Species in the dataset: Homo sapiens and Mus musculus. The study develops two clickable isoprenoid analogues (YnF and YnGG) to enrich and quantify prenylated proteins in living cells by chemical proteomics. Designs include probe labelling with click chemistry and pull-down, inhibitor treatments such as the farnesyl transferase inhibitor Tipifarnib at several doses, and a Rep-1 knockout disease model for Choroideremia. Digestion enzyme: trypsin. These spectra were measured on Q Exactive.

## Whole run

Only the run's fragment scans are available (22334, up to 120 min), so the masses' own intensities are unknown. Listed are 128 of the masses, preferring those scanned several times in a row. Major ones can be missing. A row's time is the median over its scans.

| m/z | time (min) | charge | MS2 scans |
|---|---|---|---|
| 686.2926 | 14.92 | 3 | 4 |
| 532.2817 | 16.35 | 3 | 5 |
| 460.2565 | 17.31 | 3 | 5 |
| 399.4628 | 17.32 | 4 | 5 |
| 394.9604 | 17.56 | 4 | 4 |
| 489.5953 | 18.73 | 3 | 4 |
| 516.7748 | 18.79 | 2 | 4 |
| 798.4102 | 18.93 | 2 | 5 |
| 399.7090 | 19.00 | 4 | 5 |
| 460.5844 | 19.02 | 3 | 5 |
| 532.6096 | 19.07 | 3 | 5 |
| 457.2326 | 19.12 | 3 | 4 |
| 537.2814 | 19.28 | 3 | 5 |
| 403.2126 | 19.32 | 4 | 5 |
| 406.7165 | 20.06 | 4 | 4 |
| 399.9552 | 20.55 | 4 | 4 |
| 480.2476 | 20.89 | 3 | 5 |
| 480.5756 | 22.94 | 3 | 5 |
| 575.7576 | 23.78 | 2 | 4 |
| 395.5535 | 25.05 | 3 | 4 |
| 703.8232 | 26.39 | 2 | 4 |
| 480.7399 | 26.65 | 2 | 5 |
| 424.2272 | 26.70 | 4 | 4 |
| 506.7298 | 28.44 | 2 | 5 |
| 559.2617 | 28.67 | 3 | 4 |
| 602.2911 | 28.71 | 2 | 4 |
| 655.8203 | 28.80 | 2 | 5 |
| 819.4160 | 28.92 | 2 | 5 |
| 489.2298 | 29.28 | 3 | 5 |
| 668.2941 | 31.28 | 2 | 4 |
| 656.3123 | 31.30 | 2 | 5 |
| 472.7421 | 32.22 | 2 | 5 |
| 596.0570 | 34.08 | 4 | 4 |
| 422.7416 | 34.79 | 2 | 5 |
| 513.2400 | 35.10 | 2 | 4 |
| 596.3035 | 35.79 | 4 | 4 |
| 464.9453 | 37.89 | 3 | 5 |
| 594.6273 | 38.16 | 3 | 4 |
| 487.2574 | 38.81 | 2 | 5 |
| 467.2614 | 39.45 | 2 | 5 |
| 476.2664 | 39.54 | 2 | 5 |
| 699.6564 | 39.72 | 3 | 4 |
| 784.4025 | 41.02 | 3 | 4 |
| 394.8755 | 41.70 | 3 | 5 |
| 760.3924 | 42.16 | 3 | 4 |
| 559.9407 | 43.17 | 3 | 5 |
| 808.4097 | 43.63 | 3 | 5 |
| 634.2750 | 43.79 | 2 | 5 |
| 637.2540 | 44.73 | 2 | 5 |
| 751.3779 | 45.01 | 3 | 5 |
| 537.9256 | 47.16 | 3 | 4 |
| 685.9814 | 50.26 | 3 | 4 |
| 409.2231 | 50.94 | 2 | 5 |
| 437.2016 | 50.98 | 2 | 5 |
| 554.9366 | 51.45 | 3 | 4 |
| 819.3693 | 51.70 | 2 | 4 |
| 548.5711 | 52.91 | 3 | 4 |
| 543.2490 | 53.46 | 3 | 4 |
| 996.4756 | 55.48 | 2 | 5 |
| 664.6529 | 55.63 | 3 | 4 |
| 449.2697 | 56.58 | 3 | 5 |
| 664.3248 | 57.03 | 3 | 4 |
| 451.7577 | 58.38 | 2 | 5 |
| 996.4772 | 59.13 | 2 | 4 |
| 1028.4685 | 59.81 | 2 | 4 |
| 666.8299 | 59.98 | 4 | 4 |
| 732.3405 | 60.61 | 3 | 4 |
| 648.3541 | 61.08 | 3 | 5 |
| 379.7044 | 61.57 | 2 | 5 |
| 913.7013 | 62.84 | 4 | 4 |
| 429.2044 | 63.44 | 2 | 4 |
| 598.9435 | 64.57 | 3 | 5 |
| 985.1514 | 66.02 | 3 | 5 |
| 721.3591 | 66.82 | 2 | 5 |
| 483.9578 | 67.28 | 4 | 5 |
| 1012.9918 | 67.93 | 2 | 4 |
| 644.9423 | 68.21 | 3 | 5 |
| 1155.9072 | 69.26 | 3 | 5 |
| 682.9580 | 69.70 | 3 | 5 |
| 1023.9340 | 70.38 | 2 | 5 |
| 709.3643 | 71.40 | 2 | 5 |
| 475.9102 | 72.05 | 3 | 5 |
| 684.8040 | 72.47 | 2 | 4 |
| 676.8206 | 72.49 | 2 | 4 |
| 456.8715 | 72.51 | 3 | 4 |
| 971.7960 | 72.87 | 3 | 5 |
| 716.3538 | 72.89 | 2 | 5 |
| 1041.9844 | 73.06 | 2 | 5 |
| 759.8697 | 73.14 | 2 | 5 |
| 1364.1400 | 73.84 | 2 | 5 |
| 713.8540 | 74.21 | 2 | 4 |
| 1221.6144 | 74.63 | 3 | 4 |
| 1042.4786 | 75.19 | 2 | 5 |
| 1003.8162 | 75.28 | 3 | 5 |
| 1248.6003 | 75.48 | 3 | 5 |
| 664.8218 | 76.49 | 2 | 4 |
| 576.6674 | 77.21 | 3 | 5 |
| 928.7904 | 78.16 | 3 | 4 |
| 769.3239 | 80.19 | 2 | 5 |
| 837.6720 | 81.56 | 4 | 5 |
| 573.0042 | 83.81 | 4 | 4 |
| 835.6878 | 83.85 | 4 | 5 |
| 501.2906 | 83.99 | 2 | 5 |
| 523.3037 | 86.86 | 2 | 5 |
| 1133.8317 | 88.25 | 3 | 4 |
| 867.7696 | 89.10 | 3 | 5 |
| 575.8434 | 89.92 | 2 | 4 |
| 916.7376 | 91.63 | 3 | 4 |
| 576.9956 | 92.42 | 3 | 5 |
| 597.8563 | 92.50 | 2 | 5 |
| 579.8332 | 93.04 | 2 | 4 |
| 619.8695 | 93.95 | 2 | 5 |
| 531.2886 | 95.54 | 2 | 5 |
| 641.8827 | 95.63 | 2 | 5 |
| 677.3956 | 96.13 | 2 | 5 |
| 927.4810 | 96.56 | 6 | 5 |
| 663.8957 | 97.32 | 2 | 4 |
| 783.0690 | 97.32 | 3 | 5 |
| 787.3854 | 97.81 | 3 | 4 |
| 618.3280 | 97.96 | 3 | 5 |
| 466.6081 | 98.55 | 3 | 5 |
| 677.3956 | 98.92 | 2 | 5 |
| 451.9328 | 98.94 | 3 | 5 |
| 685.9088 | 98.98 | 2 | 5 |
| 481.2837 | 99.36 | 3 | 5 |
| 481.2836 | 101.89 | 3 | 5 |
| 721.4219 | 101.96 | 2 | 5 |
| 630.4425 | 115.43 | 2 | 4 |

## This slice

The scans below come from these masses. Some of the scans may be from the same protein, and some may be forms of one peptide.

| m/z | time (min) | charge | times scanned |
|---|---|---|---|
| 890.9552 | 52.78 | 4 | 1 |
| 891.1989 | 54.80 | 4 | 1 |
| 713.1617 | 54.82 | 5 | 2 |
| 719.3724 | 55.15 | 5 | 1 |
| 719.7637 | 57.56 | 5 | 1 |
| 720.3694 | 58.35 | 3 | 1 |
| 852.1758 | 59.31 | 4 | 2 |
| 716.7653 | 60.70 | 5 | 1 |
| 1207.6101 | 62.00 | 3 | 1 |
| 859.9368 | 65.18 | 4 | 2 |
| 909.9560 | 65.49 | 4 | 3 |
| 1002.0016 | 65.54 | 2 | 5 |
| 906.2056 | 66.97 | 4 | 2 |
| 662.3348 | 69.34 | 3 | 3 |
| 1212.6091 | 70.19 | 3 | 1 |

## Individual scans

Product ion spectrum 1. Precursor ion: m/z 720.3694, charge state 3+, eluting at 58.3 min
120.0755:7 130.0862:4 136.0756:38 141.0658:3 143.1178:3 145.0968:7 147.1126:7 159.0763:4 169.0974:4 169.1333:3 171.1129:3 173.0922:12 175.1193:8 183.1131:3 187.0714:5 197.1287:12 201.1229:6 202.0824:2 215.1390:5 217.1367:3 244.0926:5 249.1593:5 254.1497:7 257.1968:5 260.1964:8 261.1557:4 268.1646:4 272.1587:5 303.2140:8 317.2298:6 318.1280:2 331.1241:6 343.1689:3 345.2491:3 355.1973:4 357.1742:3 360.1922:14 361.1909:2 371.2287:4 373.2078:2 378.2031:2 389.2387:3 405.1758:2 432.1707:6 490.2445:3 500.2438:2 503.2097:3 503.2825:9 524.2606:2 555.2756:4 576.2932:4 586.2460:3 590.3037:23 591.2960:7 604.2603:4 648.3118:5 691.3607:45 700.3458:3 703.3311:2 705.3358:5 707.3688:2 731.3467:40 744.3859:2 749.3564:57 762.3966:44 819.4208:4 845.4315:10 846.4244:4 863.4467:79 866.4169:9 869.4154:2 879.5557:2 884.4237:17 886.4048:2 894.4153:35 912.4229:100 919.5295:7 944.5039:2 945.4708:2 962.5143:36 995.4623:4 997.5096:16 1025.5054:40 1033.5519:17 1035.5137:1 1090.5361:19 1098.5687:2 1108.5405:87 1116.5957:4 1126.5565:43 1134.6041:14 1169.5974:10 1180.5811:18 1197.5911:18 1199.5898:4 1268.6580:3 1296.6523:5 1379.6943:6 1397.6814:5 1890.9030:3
Ranking: {"RGEFTGTYITAVTATSNEIK": 0.99}
Peak identities:
| m/z | ion |
|---|---|
| 130.0862 | y1-NH3+ |
| 136.0756 | Imm-Y |
| 141.0658 | TG-H2O internal |
| 143.1178 | AV-CO internal |
| 145.0968 | TA-CO internal |
| 147.1126 | y1+ |
| 159.0763 | TG internal |
| 171.1129 | AV internal |
| 173.0922 | TA internal |
| 183.1131 | VT-H2O internal |
| 187.0714 | GE internal |
| 197.1287 | IT-H2O internal |
| 201.1229 | VT internal |
| 202.0824 | SN internal |
| 215.1390 | IT internal |
| 244.0926 | NE internal |
| 254.1497 | TAV-H2O internal |
| 260.1964 | y2+ |
| 272.1587 | TAV internal |
| 331.1241 | SNE internal |
| 343.1689 | b3+ |
| 357.1742 | NEI internal |
| 360.1922 | TYI-H2O internal |
| 371.2287 | y3-H2O+ |
| 373.2078 | TAVT internal |
| 378.2031 | TYI internal |
| 389.2387 | y3+ |
| 432.1707 | TSNE internal |
| 490.2445 | b4+ |
| 503.2825 | y4+ |
| 591.2960 | b5+ |
| 648.3118 | b6+ |
| 691.3607 | y6+ |
| 731.3467 | b7-H2O+ |
| 744.3859 | y7-H2O+ |
| 749.3564 | b7+ |
| 762.3966 | y7+ |
| 845.4315 | y8-H2O+ |
| 846.4244 | y8-NH3+ |
| 863.4467 | y8+ |
| 884.4237 | a8+ |
| 894.4153 | b8-H2O+ |
| 912.4229 | b8+ |
| 944.5039 | y9-H2O+ |
| 962.5143 | y9+ |
| 997.5096 | a9+ |
| 1025.5054 | b9+ |
| 1033.5519 | y10+ |
| 1108.5405 | b10-H2O+ |
| 1116.5957 | y11-H2O+ |
| 1126.5565 | b10+ |
| 1134.6041 | y11+ |
| 1169.5974 | a11+ |
| 1197.5911 | b11+ |
| 1268.6580 | a12+ |
| 1296.6523 | b12+ |
| 1379.6943 | b13-H2O+ |

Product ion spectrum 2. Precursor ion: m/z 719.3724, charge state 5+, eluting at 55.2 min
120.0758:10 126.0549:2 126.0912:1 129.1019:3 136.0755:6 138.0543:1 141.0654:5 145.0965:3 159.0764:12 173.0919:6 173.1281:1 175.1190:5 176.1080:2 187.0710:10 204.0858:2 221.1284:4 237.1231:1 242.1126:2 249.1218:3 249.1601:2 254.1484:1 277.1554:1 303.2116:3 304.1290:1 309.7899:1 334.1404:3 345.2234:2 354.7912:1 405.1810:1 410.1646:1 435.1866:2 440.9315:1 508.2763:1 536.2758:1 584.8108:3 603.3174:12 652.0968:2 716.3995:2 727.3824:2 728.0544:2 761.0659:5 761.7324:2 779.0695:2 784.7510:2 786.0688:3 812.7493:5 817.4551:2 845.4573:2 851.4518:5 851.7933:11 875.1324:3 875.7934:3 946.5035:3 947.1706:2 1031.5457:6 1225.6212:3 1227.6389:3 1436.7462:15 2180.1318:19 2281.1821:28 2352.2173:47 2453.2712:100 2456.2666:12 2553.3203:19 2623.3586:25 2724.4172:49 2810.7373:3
Ranking: {"GEFTGTYITAVTATSNEIK[Methyl]ESPLHGTQNTINKR": 0.20, "GEFTGTYITAVTATSNE[Methyl]IKESPLHGTQNTINKR": 0.10, "GEFTGTYITAVTATSNEIKE[Methyl]SPLHGTQNTINKR": 0.10, "something else": 0.60}
Peak identities (top candidate):
| m/z | ion |
|---|---|
| 136.0755 | Imm-Y |
| 145.0965 | TA-CO internal |
| 159.0764 | a2+ |
| 173.0919 | TA internal |
| 175.1190 | y1+ |
| 187.0710 | b2+ |
| 221.1284 | FT-CO internal |
| 249.1218 | FT internal |
| 249.1601 | YI-CO internal |
| 277.1554 | YI internal |
| 303.2116 | y2+ |
| 334.1404 | b3+ |
| 435.1866 | b4+ |
| 584.8108 | y10++ |
| 727.3824 | y19+++ |
| 761.0659 | y20+++ |
| 784.7510 | y21+++ |
| 851.4518 | y23+++ |
| 851.7933 | y23+++ isotope |
| 875.1324 | y24+++ |
| 946.5035 | y26+++ |
| 1031.5457 | y9+ |
| 2180.1318 | y19+ |
| 2281.1821 | y20+ |
| 2352.2173 | y21+ |
| 2453.2712 | y22+ |
| 2623.3586 | y24+ |
| 2724.4172 | y25+ |

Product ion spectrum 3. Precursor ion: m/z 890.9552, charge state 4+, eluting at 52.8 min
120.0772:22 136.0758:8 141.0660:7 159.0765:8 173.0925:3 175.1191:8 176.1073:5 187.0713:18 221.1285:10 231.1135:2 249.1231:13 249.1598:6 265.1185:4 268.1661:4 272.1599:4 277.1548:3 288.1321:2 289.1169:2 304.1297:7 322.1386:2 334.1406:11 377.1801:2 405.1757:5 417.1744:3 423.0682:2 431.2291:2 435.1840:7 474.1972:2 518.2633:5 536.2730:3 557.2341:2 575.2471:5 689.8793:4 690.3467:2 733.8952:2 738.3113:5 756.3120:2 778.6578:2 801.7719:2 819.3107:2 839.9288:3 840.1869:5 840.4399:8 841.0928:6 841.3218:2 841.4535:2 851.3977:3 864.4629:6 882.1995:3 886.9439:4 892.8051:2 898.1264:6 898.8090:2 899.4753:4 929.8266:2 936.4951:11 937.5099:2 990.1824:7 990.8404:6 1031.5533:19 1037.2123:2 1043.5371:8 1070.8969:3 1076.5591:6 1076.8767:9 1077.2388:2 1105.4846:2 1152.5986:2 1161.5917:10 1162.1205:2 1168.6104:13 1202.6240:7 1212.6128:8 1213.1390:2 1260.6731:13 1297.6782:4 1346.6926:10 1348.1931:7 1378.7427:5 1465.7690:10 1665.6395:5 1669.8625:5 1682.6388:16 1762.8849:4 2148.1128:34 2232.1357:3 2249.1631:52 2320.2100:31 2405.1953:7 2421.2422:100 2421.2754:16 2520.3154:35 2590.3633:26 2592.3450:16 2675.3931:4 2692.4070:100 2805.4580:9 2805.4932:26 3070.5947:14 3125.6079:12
Ranking: {"GEFTGTYITAVTATS[Dehydrated]NEIKESPLHGTQNTINKR": 0.30, "GEFTGTYITAVTATSNE[Dehydrated]IKESPLHGTQNTINKR": 0.20, "GEFTGTYITAVTATSNEIKE[Dehydrated]SPLHGTQNTINKR": 0.20, "GEFTGTYITAVTAT[Dehydrated]SNEIKESPLHGTQNTINKR": 0.05, "something else": 0.25}
Peak identities (top candidate):
| m/z | ion |
|---|---|
| 136.0758 | Imm-Y |
| 159.0765 | a2+ |
| 173.0925 | TA internal |
| 175.1191 | y1+ |
| 187.0713 | b2+ |
| 221.1285 | FT-CO internal |
| 231.1135 | FT-H2O internal |
| 249.1231 | FT internal |
| 249.1598 | YI-CO internal |
| 265.1185 | TY internal |
| 272.1599 | TAV internal |
| 277.1548 | YI internal |
| 304.1297 | GTY-H2O internal |
| 322.1386 | GTY internal |
| 334.1406 | b3+ |
| 417.1744 | b4-H2O+ |
| 435.1840 | b4+ |
| 474.1972 | b5-H2O+ |
| 575.2471 | b6-H2O+ |
| 689.8793 | y12++ |
| 738.3113 | b7-H2O+ |
| 756.3120 | b7+ |
| 851.3977 | b8-H2O+ |
| 864.4629 | y24+++ |
| 898.1264 | y25+++ |
| 990.1824 | y27+++ |
| 1031.5533 | y9+ |
| 1076.5591 | y30+++ |
| 1168.6104 | y10+ |
| 1202.6240 | y22-NH3++ |
| 1260.6731 | y23++ |
| 1346.6926 | y25++ |
| 1378.7427 | y12+ |
| 1465.7690 | y13+ |
| 2148.1128 | y19+ |
| 2232.1357 | y20-NH3+ |
| 2249.1631 | y20+ |
| 2320.2100 | y21+ |
| 2421.2422 | y22+ |
| 2520.3154 | y23+ |
| 2675.3931 | y25-NH3+ |
| 2692.4070 | y25+ |
| 2805.4932 | y26+ |

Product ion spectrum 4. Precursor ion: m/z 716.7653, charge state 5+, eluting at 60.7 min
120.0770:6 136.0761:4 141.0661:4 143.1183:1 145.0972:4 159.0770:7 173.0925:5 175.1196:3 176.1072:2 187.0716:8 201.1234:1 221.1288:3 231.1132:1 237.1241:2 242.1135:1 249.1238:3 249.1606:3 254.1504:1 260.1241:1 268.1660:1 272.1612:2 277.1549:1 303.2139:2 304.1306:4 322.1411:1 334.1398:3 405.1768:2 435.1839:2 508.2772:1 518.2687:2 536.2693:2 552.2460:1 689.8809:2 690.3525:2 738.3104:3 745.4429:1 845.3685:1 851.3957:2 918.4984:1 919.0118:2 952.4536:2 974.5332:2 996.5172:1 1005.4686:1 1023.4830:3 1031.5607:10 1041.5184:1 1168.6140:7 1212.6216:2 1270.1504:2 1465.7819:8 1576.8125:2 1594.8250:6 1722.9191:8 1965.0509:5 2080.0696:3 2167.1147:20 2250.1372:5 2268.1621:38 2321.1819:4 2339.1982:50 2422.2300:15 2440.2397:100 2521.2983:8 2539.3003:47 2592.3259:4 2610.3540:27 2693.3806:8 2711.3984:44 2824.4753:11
Ranking: {"GEFTGTYITAVTATSN[Deamidated]EIKESPLHGTQNTINKR": 0.95}
Peak identities:
| m/z | ion |
|---|---|
| 136.0761 | Imm-Y |
| 145.0972 | TA-CO internal |
| 159.0770 | a2+ |
| 173.0925 | TA internal |
| 175.1196 | y1+ |
| 187.0716 | b2+ |
| 201.1234 | VT internal |
| 221.1288 | FT-CO internal |
| 231.1132 | FT-H2O internal |
| 242.1135 | TGT-H2O internal |
| 249.1238 | FT internal |
| 249.1606 | YI-CO internal |
| 254.1504 | TAV-H2O internal |
| 260.1241 | TGT internal |
| 272.1612 | TAV internal |
| 277.1549 | YI internal |
| 303.2139 | y2+ |
| 304.1306 | GTY-H2O internal |
| 322.1411 | GTY internal |
| 334.1398 | b3+ |
| 435.1839 | b4+ |
| 689.8809 | y12++ |
| 738.3104 | b7-H2O+ |
| 745.4429 | y6+ |
| 851.3957 | b8-H2O+ |
| 918.4984 | y16++ |
| 952.4536 | b9-H2O+ |
| 974.5332 | y8+ |
| 996.5172 | y27+++ |
| 1023.4830 | b10-H2O+ |
| 1031.5607 | y9+ |
| 1168.6140 | y10+ |
| 1270.1504 | y23++ |
| 1465.7819 | y13+ |
| 1576.8125 | y14-H2O+ |
| 1594.8250 | y14+ |
| 1722.9191 | y15+ |
| 1965.0509 | y17+ |
| 2080.0696 | y18+ |
| 2167.1147 | y19+ |
| 2250.1372 | y20-H2O+ |
| 2268.1621 | y20+ |
| 2321.1819 | y21-H2O+ |
| 2339.1982 | y21+ |
| 2422.2300 | y22-H2O+ |
| 2440.2397 | y22+ |
| 2521.2983 | y23-H2O+ |
| 2539.3003 | y23+ |
| 2592.3259 | y24-H2O+ |
| 2610.3540 | y24+ |
| 2693.3806 | y25-H2O+ |
| 2711.3984 | y25+ |
| 2824.4753 | y26+ |

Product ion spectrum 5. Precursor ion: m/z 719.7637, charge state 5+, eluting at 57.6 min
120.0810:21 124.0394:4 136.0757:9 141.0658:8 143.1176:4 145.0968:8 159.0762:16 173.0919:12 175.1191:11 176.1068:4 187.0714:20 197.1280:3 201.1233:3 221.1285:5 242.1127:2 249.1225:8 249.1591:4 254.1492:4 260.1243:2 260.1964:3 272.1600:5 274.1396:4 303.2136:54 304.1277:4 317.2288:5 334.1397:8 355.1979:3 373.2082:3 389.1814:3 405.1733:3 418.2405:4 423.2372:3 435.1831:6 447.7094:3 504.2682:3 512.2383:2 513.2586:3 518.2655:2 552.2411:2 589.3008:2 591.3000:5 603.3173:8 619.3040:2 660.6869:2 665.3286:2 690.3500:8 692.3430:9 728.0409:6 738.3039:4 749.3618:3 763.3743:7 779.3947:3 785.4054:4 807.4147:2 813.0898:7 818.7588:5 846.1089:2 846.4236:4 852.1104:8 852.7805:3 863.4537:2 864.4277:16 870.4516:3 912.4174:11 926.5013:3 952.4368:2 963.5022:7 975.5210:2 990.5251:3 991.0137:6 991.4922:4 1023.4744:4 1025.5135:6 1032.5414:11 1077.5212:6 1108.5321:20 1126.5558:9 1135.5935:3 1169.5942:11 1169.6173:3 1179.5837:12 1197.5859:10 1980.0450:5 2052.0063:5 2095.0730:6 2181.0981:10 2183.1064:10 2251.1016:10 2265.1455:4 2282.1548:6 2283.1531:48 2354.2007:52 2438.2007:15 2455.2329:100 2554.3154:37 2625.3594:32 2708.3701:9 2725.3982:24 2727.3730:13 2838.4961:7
Ranking: {"GEFTGTYITAVTATSNEIKESPLH[Oxidation]GTQNTINKR": 0.20, "GEFTGTYITAVTATSNEIKESP[Oxidation]LHGTQNTINKR": 0.10, "something else": 0.70}
Peak identities (top candidate):
| m/z | ion |
|---|---|
| 120.0810 | Imm-F |
| 136.0757 | Imm-Y |
| 145.0968 | TA-CO internal |
| 159.0762 | a2+ |
| 173.0919 | TA internal |
| 175.1191 | y1+ |
| 187.0714 | b2+ |
| 201.1233 | VT internal |
| 221.1285 | FT-CO internal |
| 242.1127 | TGT-H2O internal |
| 249.1225 | FT internal |
| 254.1492 | TAV-H2O internal |
| 260.1243 | TGT internal |
| 272.1600 | TAV internal |
| 274.1396 | TAT internal |
| 303.2136 | y2+ |
| 334.1397 | b3+ |
| 373.2082 | TAVT internal |
| 435.1831 | b4+ |
| 728.0409 | y19+++ |
| 738.3039 | b7-H2O+ |
| 785.4054 | y21+++ |
| 852.1104 | y23+++ |
| 926.5013 | y16++ |
| 952.4368 | b9-H2O+ |
| 991.0137 | y17++ |
| 1023.4744 | b10-H2O+ |
| 1197.5859 | b23-NH3++ |
| 2095.0730 | y18+ |
| 2265.1455 | y20-H2O+ |
| 2283.1531 | y20+ |
| 2354.2007 | y21+ |
| 2438.2007 | y22-NH3+ |
| 2455.2329 | y22+ |
| 2554.3154 | y23+ |
| 2625.3594 | y24+ |
| 2708.3701 | y25-H2O+ |

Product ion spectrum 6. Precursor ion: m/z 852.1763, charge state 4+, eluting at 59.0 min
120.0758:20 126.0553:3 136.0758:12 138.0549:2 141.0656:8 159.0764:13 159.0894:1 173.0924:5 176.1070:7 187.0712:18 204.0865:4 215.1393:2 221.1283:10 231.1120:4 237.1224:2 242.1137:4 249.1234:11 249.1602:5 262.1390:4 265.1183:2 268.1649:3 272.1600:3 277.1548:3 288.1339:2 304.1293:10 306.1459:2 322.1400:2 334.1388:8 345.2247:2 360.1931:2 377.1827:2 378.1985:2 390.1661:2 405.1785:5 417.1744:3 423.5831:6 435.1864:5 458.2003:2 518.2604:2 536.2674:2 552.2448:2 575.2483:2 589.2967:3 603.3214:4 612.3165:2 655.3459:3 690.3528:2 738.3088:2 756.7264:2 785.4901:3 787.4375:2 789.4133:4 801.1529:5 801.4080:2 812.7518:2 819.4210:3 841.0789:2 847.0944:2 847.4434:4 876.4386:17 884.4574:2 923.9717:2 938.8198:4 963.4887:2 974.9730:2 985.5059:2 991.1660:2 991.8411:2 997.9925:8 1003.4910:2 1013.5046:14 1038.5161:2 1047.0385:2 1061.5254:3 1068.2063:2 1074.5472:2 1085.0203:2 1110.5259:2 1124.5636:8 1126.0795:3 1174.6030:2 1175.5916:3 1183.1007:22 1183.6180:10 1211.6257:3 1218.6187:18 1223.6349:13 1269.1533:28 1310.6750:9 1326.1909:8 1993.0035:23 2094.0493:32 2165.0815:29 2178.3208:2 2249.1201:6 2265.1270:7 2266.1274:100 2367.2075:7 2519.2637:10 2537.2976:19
Ranking: {"GEFTGTYITAVTATSNEIKESPLHGTQNTIN[Ammonia-loss]K": 0.10, "GEFTGTYITAVTATSNEIKESPLHGTQN[Ammonia-loss]TINK": 0.10, "GEFTGTYITAVTATSNEIKESPLHGTQ[Ammonia-loss]NTINK": 0.05, "something else": 0.75}
Peak identities (top candidate):
| m/z | ion |
|---|---|
| 136.0758 | Imm-Y |
| 159.0764 | a2+ |
| 173.0924 | TA internal |
| 187.0712 | b2+ |
| 215.1393 | IT internal |
| 221.1283 | FT-CO internal |
| 231.1120 | FT-H2O internal |
| 237.1224 | TY-CO internal |
| 249.1234 | FT internal |
| 249.1602 | YI-CO internal |
| 265.1183 | TY internal |
| 272.1600 | TAV internal |
| 277.1548 | YI internal |
| 304.1293 | GTY-H2O internal |
| 306.1459 | a3+ |
| 322.1400 | GTY internal |
| 334.1388 | b3+ |
| 417.1744 | b4-H2O+ |
| 435.1864 | b4+ |
| 575.2483 | b6-H2O+ |
| 603.3214 | y11++ |
| 738.3088 | b7-H2O+ |
| 801.4080 | y7+ |
| 812.7518 | y23+++ |
| 991.1660 | y28+++ |
| 1038.5161 | y19-H2O++ |
| 1124.5636 | y21-H2O++ |
| 1174.6030 | y22-NH3++ |
| 1183.1007 | y22++ |
| 1218.6187 | y23++ |
| 1269.1533 | y24++ |
| 1993.0035 | y18+ |
| 2094.0493 | y19+ |
| 2165.0815 | y20+ |
| 2249.1201 | y21-NH3+ |
| 2266.1274 | y21+ |
| 2519.2637 | y24-H2O+ |
| 2537.2976 | y24+ |

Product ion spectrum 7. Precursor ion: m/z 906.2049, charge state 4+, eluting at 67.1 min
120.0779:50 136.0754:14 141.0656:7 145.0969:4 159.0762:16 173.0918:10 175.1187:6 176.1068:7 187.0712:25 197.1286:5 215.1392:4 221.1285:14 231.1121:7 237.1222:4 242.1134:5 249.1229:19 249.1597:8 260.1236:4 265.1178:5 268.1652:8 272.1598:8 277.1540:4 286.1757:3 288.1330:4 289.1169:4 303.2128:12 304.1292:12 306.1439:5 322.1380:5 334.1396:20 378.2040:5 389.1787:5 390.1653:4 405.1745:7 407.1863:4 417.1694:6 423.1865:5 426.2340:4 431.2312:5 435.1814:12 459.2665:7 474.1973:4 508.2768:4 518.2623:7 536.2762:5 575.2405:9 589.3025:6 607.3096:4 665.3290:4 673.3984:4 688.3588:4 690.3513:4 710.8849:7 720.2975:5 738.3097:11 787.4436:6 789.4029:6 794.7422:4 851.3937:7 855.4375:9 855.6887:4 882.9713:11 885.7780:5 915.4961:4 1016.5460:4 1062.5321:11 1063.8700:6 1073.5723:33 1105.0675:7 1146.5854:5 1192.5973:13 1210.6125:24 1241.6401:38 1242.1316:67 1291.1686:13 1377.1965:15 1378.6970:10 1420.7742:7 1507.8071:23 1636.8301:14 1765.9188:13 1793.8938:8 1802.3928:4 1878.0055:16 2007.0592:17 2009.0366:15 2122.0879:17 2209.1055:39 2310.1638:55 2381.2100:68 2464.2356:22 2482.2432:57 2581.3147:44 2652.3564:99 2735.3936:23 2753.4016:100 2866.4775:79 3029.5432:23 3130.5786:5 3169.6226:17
Ranking: {"GEFTGTYITAVTATSNEIK[Carbamyl]ESPLHGTQNTINKR": 0.30, "something else": 0.70}
Peak identities:
| m/z | ion |
|---|---|
| 120.0779 | Imm-F |
| 136.0754 | Imm-Y |
| 145.0969 | TA-CO internal |
| 159.0762 | a2+ |
| 173.0918 | TA internal |
| 175.1187 | y1+ |
| 187.0712 | b2+ |
| 197.1286 | IT-H2O internal |
| 215.1392 | IT internal |
| 221.1285 | FT-CO internal |
| 231.1121 | FT-H2O internal |
| 237.1222 | TY-CO internal |
| 242.1134 | TGT-H2O internal |
| 249.1229 | FT internal |
| 249.1597 | YI-CO internal |
| 260.1236 | TGT internal |
| 265.1178 | TY internal |
| 268.1652 | ITA-H2O internal |
| 272.1598 | TAV internal |
| 277.1540 | YI internal |
| 286.1757 | ITA internal |
| 303.2128 | y2+ |
| 304.1292 | GTY-H2O internal |
| 306.1439 | a3+ |
| 322.1380 | GTY internal |
| 334.1396 | b3+ |
| 417.1694 | b4-H2O+ |
| 423.1865 | TGTY internal |
| 435.1814 | b4+ |
| 474.1973 | b5-H2O+ |
| 575.2405 | b6-H2O+ |
| 589.3025 | y15+++ |
| 738.3097 | b7-H2O+ |
| 789.4029 | y14-NH3++ |
| 851.3937 | b8-H2O+ |
| 1105.0675 | y19++ |
| 1146.5854 | y20-H2O++ |
| 1241.6401 | y22++ |
| 1242.1316 | y22++ isotope |
| 1291.1686 | y23++ |
| 1377.1965 | y25++ |
| 1765.9188 | y15+ |
| 2122.0879 | y18+ |
| 2209.1055 | y19+ |
| 2310.1638 | y20+ |
| 2381.2100 | y21+ |
| 2464.2356 | y22-H2O+ |
| 2482.2432 | y22+ |
| 2581.3147 | y23+ |
| 2652.3564 | y24+ |
| 2735.3936 | y25-H2O+ |
| 2753.4016 | y25+ |
| 2866.4775 | y26+ |
| 3029.5432 | y27+ |
| 3130.5786 | y28+ |
| 3169.6226 | y29-H2O+ |

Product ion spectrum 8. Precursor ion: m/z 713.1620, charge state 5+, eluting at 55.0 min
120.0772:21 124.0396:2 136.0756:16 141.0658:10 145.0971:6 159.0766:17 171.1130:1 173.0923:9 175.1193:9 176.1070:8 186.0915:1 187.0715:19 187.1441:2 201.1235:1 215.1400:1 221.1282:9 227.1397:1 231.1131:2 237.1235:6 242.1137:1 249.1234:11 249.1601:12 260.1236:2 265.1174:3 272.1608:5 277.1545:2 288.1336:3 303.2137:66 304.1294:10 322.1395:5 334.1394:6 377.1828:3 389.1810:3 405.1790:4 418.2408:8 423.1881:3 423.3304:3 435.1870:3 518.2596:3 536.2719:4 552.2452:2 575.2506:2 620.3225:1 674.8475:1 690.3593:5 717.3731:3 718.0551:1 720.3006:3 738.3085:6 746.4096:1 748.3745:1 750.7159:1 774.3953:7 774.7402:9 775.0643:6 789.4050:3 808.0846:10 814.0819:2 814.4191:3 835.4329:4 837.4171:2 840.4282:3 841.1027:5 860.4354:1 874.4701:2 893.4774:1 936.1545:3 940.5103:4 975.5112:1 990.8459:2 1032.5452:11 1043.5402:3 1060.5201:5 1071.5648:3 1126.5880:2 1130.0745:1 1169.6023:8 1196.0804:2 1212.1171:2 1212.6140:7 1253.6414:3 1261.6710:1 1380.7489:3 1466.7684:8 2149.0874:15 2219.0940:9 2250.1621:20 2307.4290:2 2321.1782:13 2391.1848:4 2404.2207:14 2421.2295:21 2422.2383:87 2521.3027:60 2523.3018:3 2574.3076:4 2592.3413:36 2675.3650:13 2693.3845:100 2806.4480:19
Ranking: {"GEFTGTYITAVTATSNEIKESPLHGTQNTIN[Ammonia-loss]KR": 0.15, "GEFTGTYITAVTATSNEIKESPLHGTQN[Ammonia-loss]TINKR": 0.15, "GEFTGTYITAVTATSNEIKESPLHGTQ[Ammonia-loss]NTINKR": 0.10, "something else": 0.60}
Peak identities (top candidate):
| m/z | ion |
|---|---|
| 136.0756 | Imm-Y |
| 145.0971 | TA-CO internal |
| 159.0766 | a2+ |
| 171.1130 | AV internal |
| 173.0923 | TA internal |
| 175.1193 | y1+ |
| 187.0715 | b2+ |
| 187.1441 | IT-CO internal |
| 201.1235 | VT internal |
| 215.1400 | IT internal |
| 221.1282 | FT-CO internal |
| 231.1131 | FT-H2O internal |
| 237.1235 | TY-CO internal |
| 242.1137 | TGT-H2O internal |
| 249.1234 | FT internal |
| 249.1601 | YI-CO internal |
| 260.1236 | TGT internal |
| 265.1174 | TY internal |
| 272.1608 | TAV internal |
| 277.1545 | YI internal |
| 303.2137 | y2+ |
| 304.1294 | GTY-H2O internal |
| 322.1395 | GTY internal |
| 334.1394 | b3+ |
| 423.1881 | TGTY internal |
| 435.1870 | b4+ |
| 575.2506 | b6-H2O+ |
| 738.3085 | b7-H2O+ |
| 750.7159 | y20+++ |
| 774.3953 | y21+++ |
| 789.4050 | y14++ |
| 808.0846 | y22+++ |
| 841.1027 | y23+++ |
| 936.1545 | y26+++ |
| 2149.0874 | y19+ |
| 2250.1621 | y20+ |
| 2321.1782 | y21+ |
| 2404.2207 | y22-H2O+ |
| 2422.2383 | y22+ |
| 2521.3027 | y23+ |
| 2574.3076 | y24-H2O+ |
| 2592.3413 | y24+ |
| 2675.3650 | y25-H2O+ |
| 2693.3845 | y25+ |
| 2806.4480 | y26+ |

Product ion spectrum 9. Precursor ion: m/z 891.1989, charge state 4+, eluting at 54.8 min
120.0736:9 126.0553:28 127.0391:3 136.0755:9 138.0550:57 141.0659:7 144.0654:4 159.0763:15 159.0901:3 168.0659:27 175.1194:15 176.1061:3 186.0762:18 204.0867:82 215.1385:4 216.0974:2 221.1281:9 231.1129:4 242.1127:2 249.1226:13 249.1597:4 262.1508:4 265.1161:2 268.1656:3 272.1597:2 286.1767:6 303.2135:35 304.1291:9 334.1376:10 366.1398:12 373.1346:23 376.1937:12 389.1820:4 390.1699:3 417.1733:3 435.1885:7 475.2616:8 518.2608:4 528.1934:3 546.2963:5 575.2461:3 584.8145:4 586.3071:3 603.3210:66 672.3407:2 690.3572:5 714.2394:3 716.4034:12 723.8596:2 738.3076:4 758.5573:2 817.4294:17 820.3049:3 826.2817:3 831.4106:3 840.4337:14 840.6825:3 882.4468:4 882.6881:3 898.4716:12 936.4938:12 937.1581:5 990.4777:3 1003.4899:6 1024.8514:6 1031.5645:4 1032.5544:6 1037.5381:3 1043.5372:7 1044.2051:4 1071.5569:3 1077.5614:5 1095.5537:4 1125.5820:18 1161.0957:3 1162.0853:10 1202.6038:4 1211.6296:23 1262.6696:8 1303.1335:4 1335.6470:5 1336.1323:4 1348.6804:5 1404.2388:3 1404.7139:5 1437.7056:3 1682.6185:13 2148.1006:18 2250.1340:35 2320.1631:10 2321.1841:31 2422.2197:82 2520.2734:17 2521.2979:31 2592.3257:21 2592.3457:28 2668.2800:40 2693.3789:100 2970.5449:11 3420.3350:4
Ranking: {"GEFTGTYITAVTATSN[Ammonia-loss]EIKESPLHGTQNTINKR": 0.35, "something else": 0.65}
Peak identities:
| m/z | ion |
|---|---|
| 136.0755 | Imm-Y |
| 159.0763 | a2+ |
| 175.1194 | y1+ |
| 268.1656 | ITA-H2O internal |
| 272.1597 | TAV internal |
| 286.1767 | ITA internal |
| 303.2135 | y2+ |
| 334.1376 | b3+ |
| 417.1733 | b4-H2O+ |
| 435.1885 | b4+ |
| 575.2461 | b6-H2O+ |
| 584.8145 | y10++ |
| 738.3076 | b7-H2O+ |
| 898.4716 | y25+++ |
| 1031.5645 | y9+ |
| 1125.5820 | y20++ |
| 1161.0957 | y21++ |
| 1202.6038 | y22-H2O++ |
| 1211.6296 | y22++ |
| 1336.1323 | b26-H2O++ |
| 2250.1340 | y20+ |
| 2321.1841 | y21+ |
| 2422.2197 | y22+ |
| 2521.2979 | y23+ |
| 2592.3457 | y24+ |
| 2693.3789 | y25+ |

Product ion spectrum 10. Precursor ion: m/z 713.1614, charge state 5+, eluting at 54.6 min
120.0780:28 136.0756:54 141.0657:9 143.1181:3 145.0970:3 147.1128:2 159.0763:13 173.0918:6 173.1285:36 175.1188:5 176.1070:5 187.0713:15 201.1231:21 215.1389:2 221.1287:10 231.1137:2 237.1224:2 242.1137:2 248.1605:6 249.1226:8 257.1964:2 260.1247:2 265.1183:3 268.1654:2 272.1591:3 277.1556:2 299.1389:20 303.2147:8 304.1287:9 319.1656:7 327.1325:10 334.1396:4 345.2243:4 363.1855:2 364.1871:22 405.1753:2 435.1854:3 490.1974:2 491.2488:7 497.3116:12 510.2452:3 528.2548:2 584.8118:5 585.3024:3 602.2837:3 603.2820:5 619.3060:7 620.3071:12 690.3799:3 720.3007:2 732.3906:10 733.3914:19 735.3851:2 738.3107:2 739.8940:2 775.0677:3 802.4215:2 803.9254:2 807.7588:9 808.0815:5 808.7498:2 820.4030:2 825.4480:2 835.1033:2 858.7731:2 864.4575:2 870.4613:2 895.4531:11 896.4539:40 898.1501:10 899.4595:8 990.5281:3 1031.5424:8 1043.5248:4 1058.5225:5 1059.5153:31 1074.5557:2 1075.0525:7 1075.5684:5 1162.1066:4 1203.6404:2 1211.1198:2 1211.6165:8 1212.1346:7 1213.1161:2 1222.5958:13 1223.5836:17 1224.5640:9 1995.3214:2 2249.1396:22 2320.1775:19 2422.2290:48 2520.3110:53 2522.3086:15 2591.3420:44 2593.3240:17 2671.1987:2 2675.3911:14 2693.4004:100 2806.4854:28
Ranking: {"GEFTGTYITAVTATSN[Ammonia-loss]EIKESPLHGTQNTINKR": 0.35, "something else": 0.65}
Peak identities:
| m/z | ion |
|---|---|
| 120.0780 | Imm-F |
| 136.0756 | Imm-Y |
| 159.0763 | a2+ |
| 175.1188 | y1+ |
| 187.0713 | b2+ |
| 242.1137 | TGT-H2O internal |
| 260.1247 | TGT internal |
| 272.1591 | TAV internal |
| 303.2147 | y2+ |
| 334.1396 | b3+ |
| 435.1854 | b4+ |
| 584.8118 | y10++ |
| 733.3914 | y13++ |
| 738.3107 | b7-H2O+ |
| 808.0815 | y22+++ |
| 1075.0525 | y19++ |
| 1211.6165 | y22++ |
| 1223.5836 | b12-H2O+ |
| 2422.2290 | y22+ |
| 2675.3911 | y25-H2O+ |
| 2693.4004 | y25+ |
| 2806.4854 | y26+ |

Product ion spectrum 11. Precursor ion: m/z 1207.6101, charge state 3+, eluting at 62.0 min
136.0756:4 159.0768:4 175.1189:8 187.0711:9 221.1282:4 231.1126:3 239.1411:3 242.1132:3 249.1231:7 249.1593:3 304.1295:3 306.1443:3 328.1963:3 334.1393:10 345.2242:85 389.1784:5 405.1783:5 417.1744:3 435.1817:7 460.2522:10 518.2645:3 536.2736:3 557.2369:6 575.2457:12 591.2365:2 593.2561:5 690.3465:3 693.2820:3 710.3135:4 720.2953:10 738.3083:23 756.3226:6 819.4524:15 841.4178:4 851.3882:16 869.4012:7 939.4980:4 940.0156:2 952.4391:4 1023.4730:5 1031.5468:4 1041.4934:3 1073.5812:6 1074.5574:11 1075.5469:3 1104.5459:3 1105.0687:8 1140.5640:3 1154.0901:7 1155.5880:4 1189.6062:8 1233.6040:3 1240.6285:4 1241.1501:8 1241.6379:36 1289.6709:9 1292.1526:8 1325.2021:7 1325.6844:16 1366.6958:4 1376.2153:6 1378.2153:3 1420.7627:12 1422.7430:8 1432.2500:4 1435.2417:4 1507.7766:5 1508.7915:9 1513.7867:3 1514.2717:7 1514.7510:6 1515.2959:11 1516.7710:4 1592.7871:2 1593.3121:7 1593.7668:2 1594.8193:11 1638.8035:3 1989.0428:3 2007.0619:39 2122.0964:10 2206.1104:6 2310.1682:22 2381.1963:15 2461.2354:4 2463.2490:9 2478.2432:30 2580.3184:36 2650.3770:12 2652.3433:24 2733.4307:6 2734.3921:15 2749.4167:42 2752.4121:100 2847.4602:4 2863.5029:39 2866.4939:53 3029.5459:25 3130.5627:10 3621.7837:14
Ranking: {"GEFTGTYITAVTATSNEIKESPLHGTQNTINK[Acetyl]R": 0.35, "something else": 0.65}
Peak identities:
| m/z | ion |
|---|---|
| 136.0756 | Imm-Y |
| 159.0768 | a2+ |
| 175.1189 | y1+ |
| 187.0711 | b2+ |
| 221.1282 | FT-CO internal |
| 231.1126 | FT-H2O internal |
| 249.1231 | FT internal |
| 306.1443 | a3+ |
| 328.1963 | y2-NH3+ |
| 334.1393 | b3+ |
| 345.2242 | y2+ |
| 417.1744 | b4-H2O+ |
| 435.1817 | b4+ |
| 575.2457 | b6-H2O+ |
| 593.2561 | b6+ |
| 738.3083 | b7-H2O+ |
| 756.3226 | b7+ |
| 851.3882 | b8-H2O+ |
| 869.4012 | b8+ |
| 939.4980 | y16++ |
| 952.4391 | b9-H2O+ |
| 1023.4730 | b10-H2O+ |
| 1041.4934 | b10+ |
| 1073.5812 | y9+ |
| 1140.5640 | b11+ |
| 1241.1501 | y22++ |
| 1420.7627 | y12+ |
| 1507.7766 | y13+ |
| 1638.8035 | b31++ |
| 1989.0428 | y17-H2O+ |
| 2007.0619 | y17+ |
| 2463.2490 | y22-H2O+ |
| 2580.3184 | y23+ |
| 2734.3921 | y25-H2O+ |
| 2752.4121 | y25+ |
| 2847.4602 | y26-H2O+ |

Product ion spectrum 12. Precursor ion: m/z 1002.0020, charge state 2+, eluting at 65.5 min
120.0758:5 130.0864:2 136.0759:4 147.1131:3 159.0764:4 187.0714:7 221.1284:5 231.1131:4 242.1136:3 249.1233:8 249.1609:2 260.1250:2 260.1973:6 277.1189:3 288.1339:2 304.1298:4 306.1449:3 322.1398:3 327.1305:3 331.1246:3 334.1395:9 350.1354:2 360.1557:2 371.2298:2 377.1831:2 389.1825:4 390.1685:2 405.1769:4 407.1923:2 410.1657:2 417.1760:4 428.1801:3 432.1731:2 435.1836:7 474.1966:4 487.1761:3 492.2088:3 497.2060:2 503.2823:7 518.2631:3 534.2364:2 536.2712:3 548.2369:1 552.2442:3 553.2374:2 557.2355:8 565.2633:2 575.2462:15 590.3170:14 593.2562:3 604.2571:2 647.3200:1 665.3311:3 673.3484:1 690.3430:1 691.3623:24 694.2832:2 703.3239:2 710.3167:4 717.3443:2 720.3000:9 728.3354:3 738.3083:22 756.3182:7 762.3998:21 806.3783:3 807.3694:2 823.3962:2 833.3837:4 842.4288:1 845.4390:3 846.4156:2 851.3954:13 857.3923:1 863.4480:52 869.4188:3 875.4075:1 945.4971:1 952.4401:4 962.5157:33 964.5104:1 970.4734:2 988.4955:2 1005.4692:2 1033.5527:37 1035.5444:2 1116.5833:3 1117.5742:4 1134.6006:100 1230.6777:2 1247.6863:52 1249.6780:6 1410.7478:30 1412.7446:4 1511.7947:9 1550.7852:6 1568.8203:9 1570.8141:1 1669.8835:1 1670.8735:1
Compared with scan 1, this peptide measures about 156.10 Da lighter. The peaks in common include scan 1's y2+, y4+, y6+, y7+, y8+, y9+, y10+ and y11+. Shifted by that mass: scan 1's b3+ to 187.0714 (b2+ here), b4+ to 334.1395 (b3+ here), b6+ to 492.2088 (b5+ here), b7+ to 593.2562 (b6+ here), b8+ to 756.3182 (b7+ here).
Ranking: {"GEFTGTYITAVTATSNEIK": 0.99}
Peak identities:
| m/z | ion |
|---|---|
| 130.0864 | y1-NH3+ |
| 136.0759 | Imm-Y |
| 147.1131 | y1+ |
| 159.0764 | a2+ |
| 187.0714 | b2+ |
| 221.1284 | FT-CO internal |
| 231.1131 | FT-H2O internal |
| 242.1136 | TGT-H2O internal |
| 249.1233 | FT internal |
| 260.1250 | TGT internal |
| 260.1973 | y2+ |
| 277.1189 | EF internal |
| 304.1298 | GTY-H2O internal |
| 306.1449 | a3+ |
| 322.1398 | GTY internal |
| 331.1246 | SNE internal |
| 334.1395 | b3+ |
| 371.2298 | y3-H2O+ |
| 407.1923 | a4+ |
| 417.1760 | b4-H2O+ |
| 432.1731 | TSNE internal |
| 435.1836 | b4+ |
| 474.1966 | b5-H2O+ |
| 492.2088 | b5+ |
| 503.2823 | y4+ |
| 565.2633 | a6+ |
| 575.2462 | b6-H2O+ |
| 590.3170 | y5+ |
| 593.2562 | b6+ |
| 673.3484 | y6-H2O+ |
| 691.3623 | y6+ |
| 738.3083 | b7-H2O+ |
| 756.3182 | b7+ |
| 762.3998 | y7+ |
| 845.4390 | y8-H2O+ |
| 846.4156 | y8-NH3+ |
| 851.3954 | b8-H2O+ |
| 863.4480 | y8+ |
| 945.4971 | y9-NH3+ |
| 952.4401 | b9-H2O+ |
| 962.5157 | y9+ |
| 1033.5527 | y10+ |
| 1116.5833 | y11-H2O+ |
| 1117.5742 | y11-NH3+ |
| 1134.6006 | y11+ |
| 1247.6863 | y12+ |
| 1410.7478 | y13+ |
| 1511.7947 | y14+ |
| 1568.8203 | y15+ |

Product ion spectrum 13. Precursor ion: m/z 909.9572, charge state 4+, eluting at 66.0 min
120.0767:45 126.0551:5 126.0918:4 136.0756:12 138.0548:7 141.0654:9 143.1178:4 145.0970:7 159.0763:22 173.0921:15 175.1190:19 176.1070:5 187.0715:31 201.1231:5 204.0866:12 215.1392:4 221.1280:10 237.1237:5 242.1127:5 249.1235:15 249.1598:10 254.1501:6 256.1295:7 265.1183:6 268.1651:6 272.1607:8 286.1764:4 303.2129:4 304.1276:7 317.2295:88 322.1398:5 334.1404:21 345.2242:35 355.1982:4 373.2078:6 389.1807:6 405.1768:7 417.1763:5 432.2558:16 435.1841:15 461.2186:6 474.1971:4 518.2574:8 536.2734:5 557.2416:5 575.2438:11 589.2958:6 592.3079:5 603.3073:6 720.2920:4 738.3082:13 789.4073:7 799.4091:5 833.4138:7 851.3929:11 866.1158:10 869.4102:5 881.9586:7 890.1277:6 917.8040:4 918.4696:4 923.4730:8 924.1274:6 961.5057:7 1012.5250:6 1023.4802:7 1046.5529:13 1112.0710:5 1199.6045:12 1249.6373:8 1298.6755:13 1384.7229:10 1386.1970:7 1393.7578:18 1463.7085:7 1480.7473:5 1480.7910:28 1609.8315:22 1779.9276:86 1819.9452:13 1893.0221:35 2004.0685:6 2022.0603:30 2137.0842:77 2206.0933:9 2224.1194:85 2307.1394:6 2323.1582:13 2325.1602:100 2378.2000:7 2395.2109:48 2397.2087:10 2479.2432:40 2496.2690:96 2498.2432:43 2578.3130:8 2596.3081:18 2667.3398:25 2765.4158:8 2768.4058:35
Ranking: {"GEFTGTYITAVTATSNEIK[Carboxymethyl]ESPLHGTQNTINKR": 0.25, "something else": 0.75}
Peak identities:
| m/z | ion |
|---|---|
| 136.0756 | Imm-Y |
| 145.0970 | TA-CO internal |
| 159.0763 | a2+ |
| 173.0921 | TA internal |
| 175.1190 | y1+ |
| 187.0715 | b2+ |
| 201.1231 | VT internal |
| 215.1392 | IT internal |
| 221.1280 | FT-CO internal |
| 237.1237 | TY-CO internal |
| 249.1235 | FT internal |
| 254.1501 | TAV-H2O internal |
| 265.1183 | TY internal |
| 268.1651 | ITA-H2O internal |
| 272.1607 | TAV internal |
| 286.1764 | ITA internal |
| 303.2129 | y2+ |
| 304.1276 | GTY-H2O internal |
| 322.1398 | GTY internal |
| 334.1404 | b3+ |
| 373.2078 | TAVT internal |
| 417.1763 | b4-H2O+ |
| 435.1841 | b4+ |
| 474.1971 | b5-H2O+ |
| 575.2438 | b6-H2O+ |
| 738.3082 | b7-H2O+ |
| 789.4073 | y14-NH3++ |
| 799.4091 | y21+++ |
| 851.3929 | b8-H2O+ |
| 866.1158 | y23+++ |
| 869.4102 | b8+ |
| 881.9586 | y15-H2O++ |
| 923.4730 | y25+++ |
| 1023.4802 | b10-H2O+ |
| 1298.6755 | y23++ |
| 1384.7229 | y25++ |
| 2137.0842 | y18+ |
| 2206.0933 | y19-H2O+ |
| 2224.1194 | y19+ |
| 2307.1394 | y20-H2O+ |
| 2325.1602 | y20+ |
| 2378.2000 | y21-H2O+ |
| 2479.2432 | y22-H2O+ |
| 2578.3130 | y23-H2O+ |
| 2596.3081 | y23+ |
| 2667.3398 | y24+ |
| 2768.4058 | y25+ |

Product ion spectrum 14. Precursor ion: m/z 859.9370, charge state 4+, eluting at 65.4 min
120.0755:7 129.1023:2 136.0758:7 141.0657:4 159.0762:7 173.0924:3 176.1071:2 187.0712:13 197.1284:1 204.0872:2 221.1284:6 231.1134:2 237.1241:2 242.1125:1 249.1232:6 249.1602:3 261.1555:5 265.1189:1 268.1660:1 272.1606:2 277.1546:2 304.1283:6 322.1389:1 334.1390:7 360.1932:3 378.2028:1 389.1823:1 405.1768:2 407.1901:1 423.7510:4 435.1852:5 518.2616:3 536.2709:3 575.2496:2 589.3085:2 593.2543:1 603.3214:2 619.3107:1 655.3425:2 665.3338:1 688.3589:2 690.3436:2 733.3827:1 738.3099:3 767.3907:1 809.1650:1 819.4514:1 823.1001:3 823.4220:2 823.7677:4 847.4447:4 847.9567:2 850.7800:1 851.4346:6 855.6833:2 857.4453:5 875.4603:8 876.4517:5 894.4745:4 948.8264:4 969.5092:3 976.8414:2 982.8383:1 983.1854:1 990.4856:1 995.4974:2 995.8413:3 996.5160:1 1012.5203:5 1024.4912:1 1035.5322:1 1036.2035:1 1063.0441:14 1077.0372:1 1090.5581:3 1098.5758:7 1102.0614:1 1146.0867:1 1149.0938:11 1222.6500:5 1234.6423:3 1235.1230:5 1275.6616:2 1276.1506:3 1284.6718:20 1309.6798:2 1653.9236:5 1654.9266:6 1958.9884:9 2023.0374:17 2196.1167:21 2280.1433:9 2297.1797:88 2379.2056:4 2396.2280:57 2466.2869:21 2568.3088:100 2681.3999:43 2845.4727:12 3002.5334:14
Ranking: {"GEFTGTYITAVTATSNEIK[Methyl]ESPLHGTQNTINK": 0.50, "GEFTGTYITAVTATSNE[Methyl]IKESPLHGTQNTINK": 0.20, "GEFTGTYITAVTATSNEIKE[Methyl]SPLHGTQNTINK": 0.20}
Peak identities (top candidate):
| m/z | ion |
|---|---|
| 129.1023 | y1-H2O+ |
| 136.0758 | Imm-Y |
| 159.0762 | a2+ |
| 173.0924 | TA internal |
| 187.0712 | b2+ |
| 221.1284 | FT-CO internal |
| 231.1134 | FT-H2O internal |
| 237.1241 | TY-CO internal |
| 249.1232 | FT internal |
| 249.1602 | YI-CO internal |
| 261.1555 | y2+ |
| 265.1189 | TY internal |
| 272.1606 | K[Methyl]E internal |
| 277.1546 | YI internal |
| 304.1283 | GTY-H2O internal |
| 322.1389 | GTY internal |
| 334.1390 | b3+ |
| 360.1932 | TYI-H2O internal |
| 378.2028 | TYI internal |
| 407.1901 | a4+ |
| 435.1852 | b4+ |
| 575.2496 | b6-H2O+ |
| 593.2543 | b6+ |
| 603.3214 | y11-NH3++ |
| 655.3425 | y12++ |
| 738.3099 | b7-H2O+ |
| 823.1001 | y23+++ |
| 855.6833 | precursor-NH3++++ |
| 857.4453 | y8-H2O+ |
| 875.4603 | y8+ |
| 894.4745 | y25+++ |
| 948.8264 | y26+++ |
| 995.4974 | y9-NH3+ |
| 1012.5203 | y9+ |
| 1063.0441 | y19++ |
| 1098.5758 | y20++ |
| 1149.0938 | y21++ |
| 1222.6500 | y11+ |
| 1275.6616 | y24-H2O++ |
| 1276.1506 | y24-NH3++ |
| 1284.6718 | y24++ |
| 1309.6798 | y12+ |
| 2196.1167 | y20+ |
| 2280.1433 | y21-NH3+ |
| 2297.1797 | y21+ |
| 2379.2056 | y22-NH3+ |
| 2396.2280 | y22+ |
| 2568.3088 | y24+ |
| 2681.3999 | y25+ |
| 3002.5334 | y28+ |

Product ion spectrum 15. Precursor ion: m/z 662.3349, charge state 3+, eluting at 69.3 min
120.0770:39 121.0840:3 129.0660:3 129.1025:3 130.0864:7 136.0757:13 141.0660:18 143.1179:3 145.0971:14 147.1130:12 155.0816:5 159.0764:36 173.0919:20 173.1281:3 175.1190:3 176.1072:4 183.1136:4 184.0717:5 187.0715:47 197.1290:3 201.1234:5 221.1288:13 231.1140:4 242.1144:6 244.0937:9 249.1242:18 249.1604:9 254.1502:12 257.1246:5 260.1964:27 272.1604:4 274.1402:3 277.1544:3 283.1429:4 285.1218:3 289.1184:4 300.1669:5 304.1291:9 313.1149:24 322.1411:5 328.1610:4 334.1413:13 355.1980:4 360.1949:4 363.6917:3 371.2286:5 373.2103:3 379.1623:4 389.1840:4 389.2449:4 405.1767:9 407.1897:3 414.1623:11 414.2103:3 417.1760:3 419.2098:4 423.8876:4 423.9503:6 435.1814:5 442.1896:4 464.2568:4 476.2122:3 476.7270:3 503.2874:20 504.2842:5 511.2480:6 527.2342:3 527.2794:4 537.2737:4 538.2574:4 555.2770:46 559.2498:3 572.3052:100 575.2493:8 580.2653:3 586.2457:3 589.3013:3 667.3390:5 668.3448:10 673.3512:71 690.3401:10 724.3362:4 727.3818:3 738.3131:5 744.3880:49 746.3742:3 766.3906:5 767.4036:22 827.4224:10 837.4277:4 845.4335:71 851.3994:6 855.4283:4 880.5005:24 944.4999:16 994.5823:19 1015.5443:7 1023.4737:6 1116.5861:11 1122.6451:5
Relative to scan 12, this peptide measures about 18.01 Da lighter. The peaks in common include scan 12's b2+, b3+, b4+, y1+, y2+ and y4+. Shifted by that mass: scan 12's y5+ to 572.3052, y6+ to 673.3512, y7+ to 744.3880, y8+ to 845.4335, y9+ to 944.4999.
Ranking: {"GEFTGTYITAVTATS[Dehydrated]NEIK": 0.85, "something else": 0.15}
Peak identities:
| m/z | ion |
|---|---|
| 129.1025 | y1-H2O+ |
| 130.0864 | y1-NH3+ |
| 136.0757 | Imm-Y |
| 145.0971 | TA-CO internal |
| 147.1130 | y1+ |
| 155.0816 | TA-H2O internal |
| 159.0764 | a2+ |
| 173.0919 | TA internal |
| 173.1281 | VT-CO internal |
| 183.1136 | VT-H2O internal |
| 184.0717 | S[Dehydrated]N internal |
| 187.0715 | b2+ |
| 201.1234 | VT internal |
| 221.1288 | FT-CO internal |
| 231.1140 | FT-H2O internal |
| 242.1144 | ATS[Dehydrated] internal |
| 244.0937 | NE internal |
| 249.1242 | FT internal |
| 249.1604 | YI-CO internal |
| 254.1502 | TAV-H2O internal |
| 260.1964 | y2+ |
| 272.1604 | TAV internal |
| 274.1402 | TAT internal |
| 277.1544 | YI internal |
| 285.1218 | TS[Dehydrated]N internal |
| 304.1291 | GTY-H2O internal |
| 313.1149 | S[Dehydrated]NE internal |
| 322.1411 | GTY internal |
| 334.1413 | b3+ |
| 363.6917 | y7-H2O++ |
| 371.2286 | y3-H2O+ |
| 373.2103 | TAVT internal |
| 389.2449 | y3+ |
| 407.1897 | a4+ |
| 414.1623 | TS[Dehydrated]NE internal |
| 414.2103 | y8-H2O++ |
| 417.1760 | b4-H2O+ |
| 435.1814 | b4+ |
| 503.2874 | y4+ |
| 555.2770 | y5-NH3+ |
| 572.3052 | y5+ |
| 575.2493 | b6-H2O+ |
| 673.3512 | y6+ |
| 738.3131 | b7-H2O+ |
| 744.3880 | y7+ |
| 767.4036 | y15-NH3++ |
| 827.4224 | y8-H2O+ |
| 845.4335 | y8+ |
| 851.3994 | b8-H2O+ |
| 944.4999 | y9+ |
| 1015.5443 | y10+ |
| 1023.4737 | b10-H2O+ |
| 1116.5861 | y11+ |

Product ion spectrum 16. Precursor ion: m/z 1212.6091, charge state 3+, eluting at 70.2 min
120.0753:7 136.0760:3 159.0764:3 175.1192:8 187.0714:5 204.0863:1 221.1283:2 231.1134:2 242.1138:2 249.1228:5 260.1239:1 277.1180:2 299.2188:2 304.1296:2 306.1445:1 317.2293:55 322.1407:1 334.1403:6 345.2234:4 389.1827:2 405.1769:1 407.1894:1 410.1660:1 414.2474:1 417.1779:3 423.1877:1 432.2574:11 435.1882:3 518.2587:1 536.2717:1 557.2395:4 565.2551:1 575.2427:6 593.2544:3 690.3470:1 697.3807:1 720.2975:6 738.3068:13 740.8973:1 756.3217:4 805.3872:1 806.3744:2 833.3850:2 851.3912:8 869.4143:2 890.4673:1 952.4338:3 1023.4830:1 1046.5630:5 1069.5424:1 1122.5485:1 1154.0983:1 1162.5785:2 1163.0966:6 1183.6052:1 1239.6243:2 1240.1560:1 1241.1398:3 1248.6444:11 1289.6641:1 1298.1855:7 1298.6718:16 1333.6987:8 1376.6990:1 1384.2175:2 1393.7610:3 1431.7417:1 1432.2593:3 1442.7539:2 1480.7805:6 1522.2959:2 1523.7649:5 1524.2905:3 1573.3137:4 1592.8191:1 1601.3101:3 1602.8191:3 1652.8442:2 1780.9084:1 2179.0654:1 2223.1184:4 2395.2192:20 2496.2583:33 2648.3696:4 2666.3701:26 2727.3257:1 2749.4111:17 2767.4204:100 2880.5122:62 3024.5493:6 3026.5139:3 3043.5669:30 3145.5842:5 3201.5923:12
Ranking: {"GEFTGTYITAVTATSNEIKESPLH[Carbamidomethyl]GTQNTINKR": 0.15, "GEFTGTYITAVTATSNEIKESPLHGTQNTINK[Carbamidomethyl]R": 0.10, "GEFTGTYITAVTATSNEIK[Carbamidomethyl]ESPLHGTQNTINKR": 0.10, "something else": 0.65}
Peak identities (top candidate):
| m/z | ion |
|---|---|
| 136.0760 | Imm-Y |
| 159.0764 | a2+ |
| 175.1192 | y1+ |
| 187.0714 | b2+ |
| 221.1283 | FT-CO internal |
| 231.1134 | FT-H2O internal |
| 242.1138 | TGT-H2O internal |
| 249.1228 | FT internal |
| 260.1239 | TGT internal |
| 277.1180 | EF internal |
| 304.1296 | GTY-H2O internal |
| 306.1445 | a3+ |
| 322.1407 | GTY internal |
| 334.1403 | b3+ |
| 407.1894 | a4+ |
| 417.1779 | b4-H2O+ |
| 423.1877 | TGTY internal |
| 435.1882 | b4+ |
| 575.2427 | b6-H2O+ |
| 593.2544 | b6+ |
| 738.3068 | b7-H2O+ |
| 756.3217 | b7+ |
| 851.3912 | b8-H2O+ |
| 869.4143 | b8+ |
| 890.4673 | y15++ |
| 952.4338 | b9-H2O+ |
| 1023.4830 | b10-H2O+ |
| 1122.5485 | b11-H2O+ |
| 1154.0983 | y20-NH3++ |
| 1162.5785 | y20++ |
| 1239.6243 | y22-H2O++ |
| 1248.6444 | y22++ |
| 1289.6641 | y23-NH3++ |
| 1298.1855 | y23++ |
| 1333.6987 | y24++ |
| 1384.2175 | y25++ |
| 1431.7417 | y26-H2O++ |
| 1432.2593 | y26-NH3++ |
| 1522.2959 | y27++ |
| 1592.8191 | y29-NH3++ |
| 1601.3101 | y29++ |
| 1780.9084 | y32-H2O++ |
| 2223.1184 | y19+ |
| 2395.2192 | y21+ |
| 2496.2583 | y22+ |
| 2648.3696 | y24-H2O+ |
| 2666.3701 | y24+ |
| 2749.4111 | y25-H2O+ |
| 2767.4204 | y25+ |
| 2880.5122 | y26+ |
| 3026.5139 | y27-NH3+ |
| 3043.5669 | y27+ |
| 3201.5923 | y29+ |

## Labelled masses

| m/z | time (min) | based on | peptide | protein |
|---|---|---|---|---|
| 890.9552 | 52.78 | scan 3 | GEFTGTYITAVTATS[Dehydrated]NEIKESPLHGTQNTINKR (only a guess) | AVD of Gallus gallus, a contaminant, if the peptide is right |
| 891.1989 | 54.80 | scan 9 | GEFTGTYITAVTATSN[Ammonia-loss]EIKESPLHGTQNTINKR (only a guess) | AVD of Gallus gallus, a contaminant, if the peptide is right |
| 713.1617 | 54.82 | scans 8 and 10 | GEFTGTYITAVTATSN[Ammonia-loss]EIKESPLHGTQNTINKR (only a guess) | AVD of Gallus gallus, a contaminant, if the peptide is right |
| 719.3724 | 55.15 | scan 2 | GEFTGTYITAVTATSNEIK[Methyl]ESPLHGTQNTINKR (only a guess) | AVD of Gallus gallus, a contaminant, if the peptide is right |
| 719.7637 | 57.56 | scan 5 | GEFTGTYITAVTATSNEIKESPLH[Oxidation]GTQNTINKR (only a guess) | AVD of Gallus gallus, a contaminant, if the peptide is right |
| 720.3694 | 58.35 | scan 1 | RGEFTGTYITAVTATSNEIK | AVD of Gallus gallus, a contaminant |
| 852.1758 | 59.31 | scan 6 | GEFTGTYITAVTATSNEIKESPLHGTQNTIN[Ammonia-loss]K (only a guess) | AVD of Gallus gallus, a contaminant, if the peptide is right |
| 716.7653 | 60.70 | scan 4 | GEFTGTYITAVTATSN[Deamidated]EIKESPLHGTQNTINKR | AVD of Gallus gallus, a contaminant |
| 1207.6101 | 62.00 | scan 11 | GEFTGTYITAVTATSNEIKESPLHGTQNTINK[Acetyl]R (only a guess) | AVD of Gallus gallus, a contaminant, if the peptide is right |
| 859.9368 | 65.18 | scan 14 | GEFTGTYITAVTATSNEIK[Methyl]ESPLHGTQNTINK (site uncertain) | AVD of Gallus gallus, a contaminant |
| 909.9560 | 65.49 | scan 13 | GEFTGTYITAVTATSNEIK[Carboxymethyl]ESPLHGTQNTINKR (only a guess) | AVD of Gallus gallus, a contaminant, if the peptide is right |
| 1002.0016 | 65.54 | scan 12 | GEFTGTYITAVTATSNEIK | AVD of Gallus gallus, a contaminant |
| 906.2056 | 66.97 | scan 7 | GEFTGTYITAVTATSNEIK[Carbamyl]ESPLHGTQNTINKR (only a guess) | AVD of Gallus gallus, a contaminant, if the peptide is right |
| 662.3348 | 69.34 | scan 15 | GEFTGTYITAVTATS[Dehydrated]NEIK | AVD of Gallus gallus, a contaminant |
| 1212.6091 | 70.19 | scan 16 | GEFTGTYITAVTATSNEIKESPLH[Carbamidomethyl]GTQNTINKR (only a guess) | AVD of Gallus gallus, a contaminant, if the peptide is right |

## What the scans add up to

- Scans 1, 4, 12, 14 and 15: 4 peptides of Avidin (AVD, P02701, Gallus gallus), a common contaminant. These scans cover residues 50-83 of its 152 residues. Scans 2, 3, 5, 6, 7, 8, 9, 10, 11, 13 and 16 may belong here too.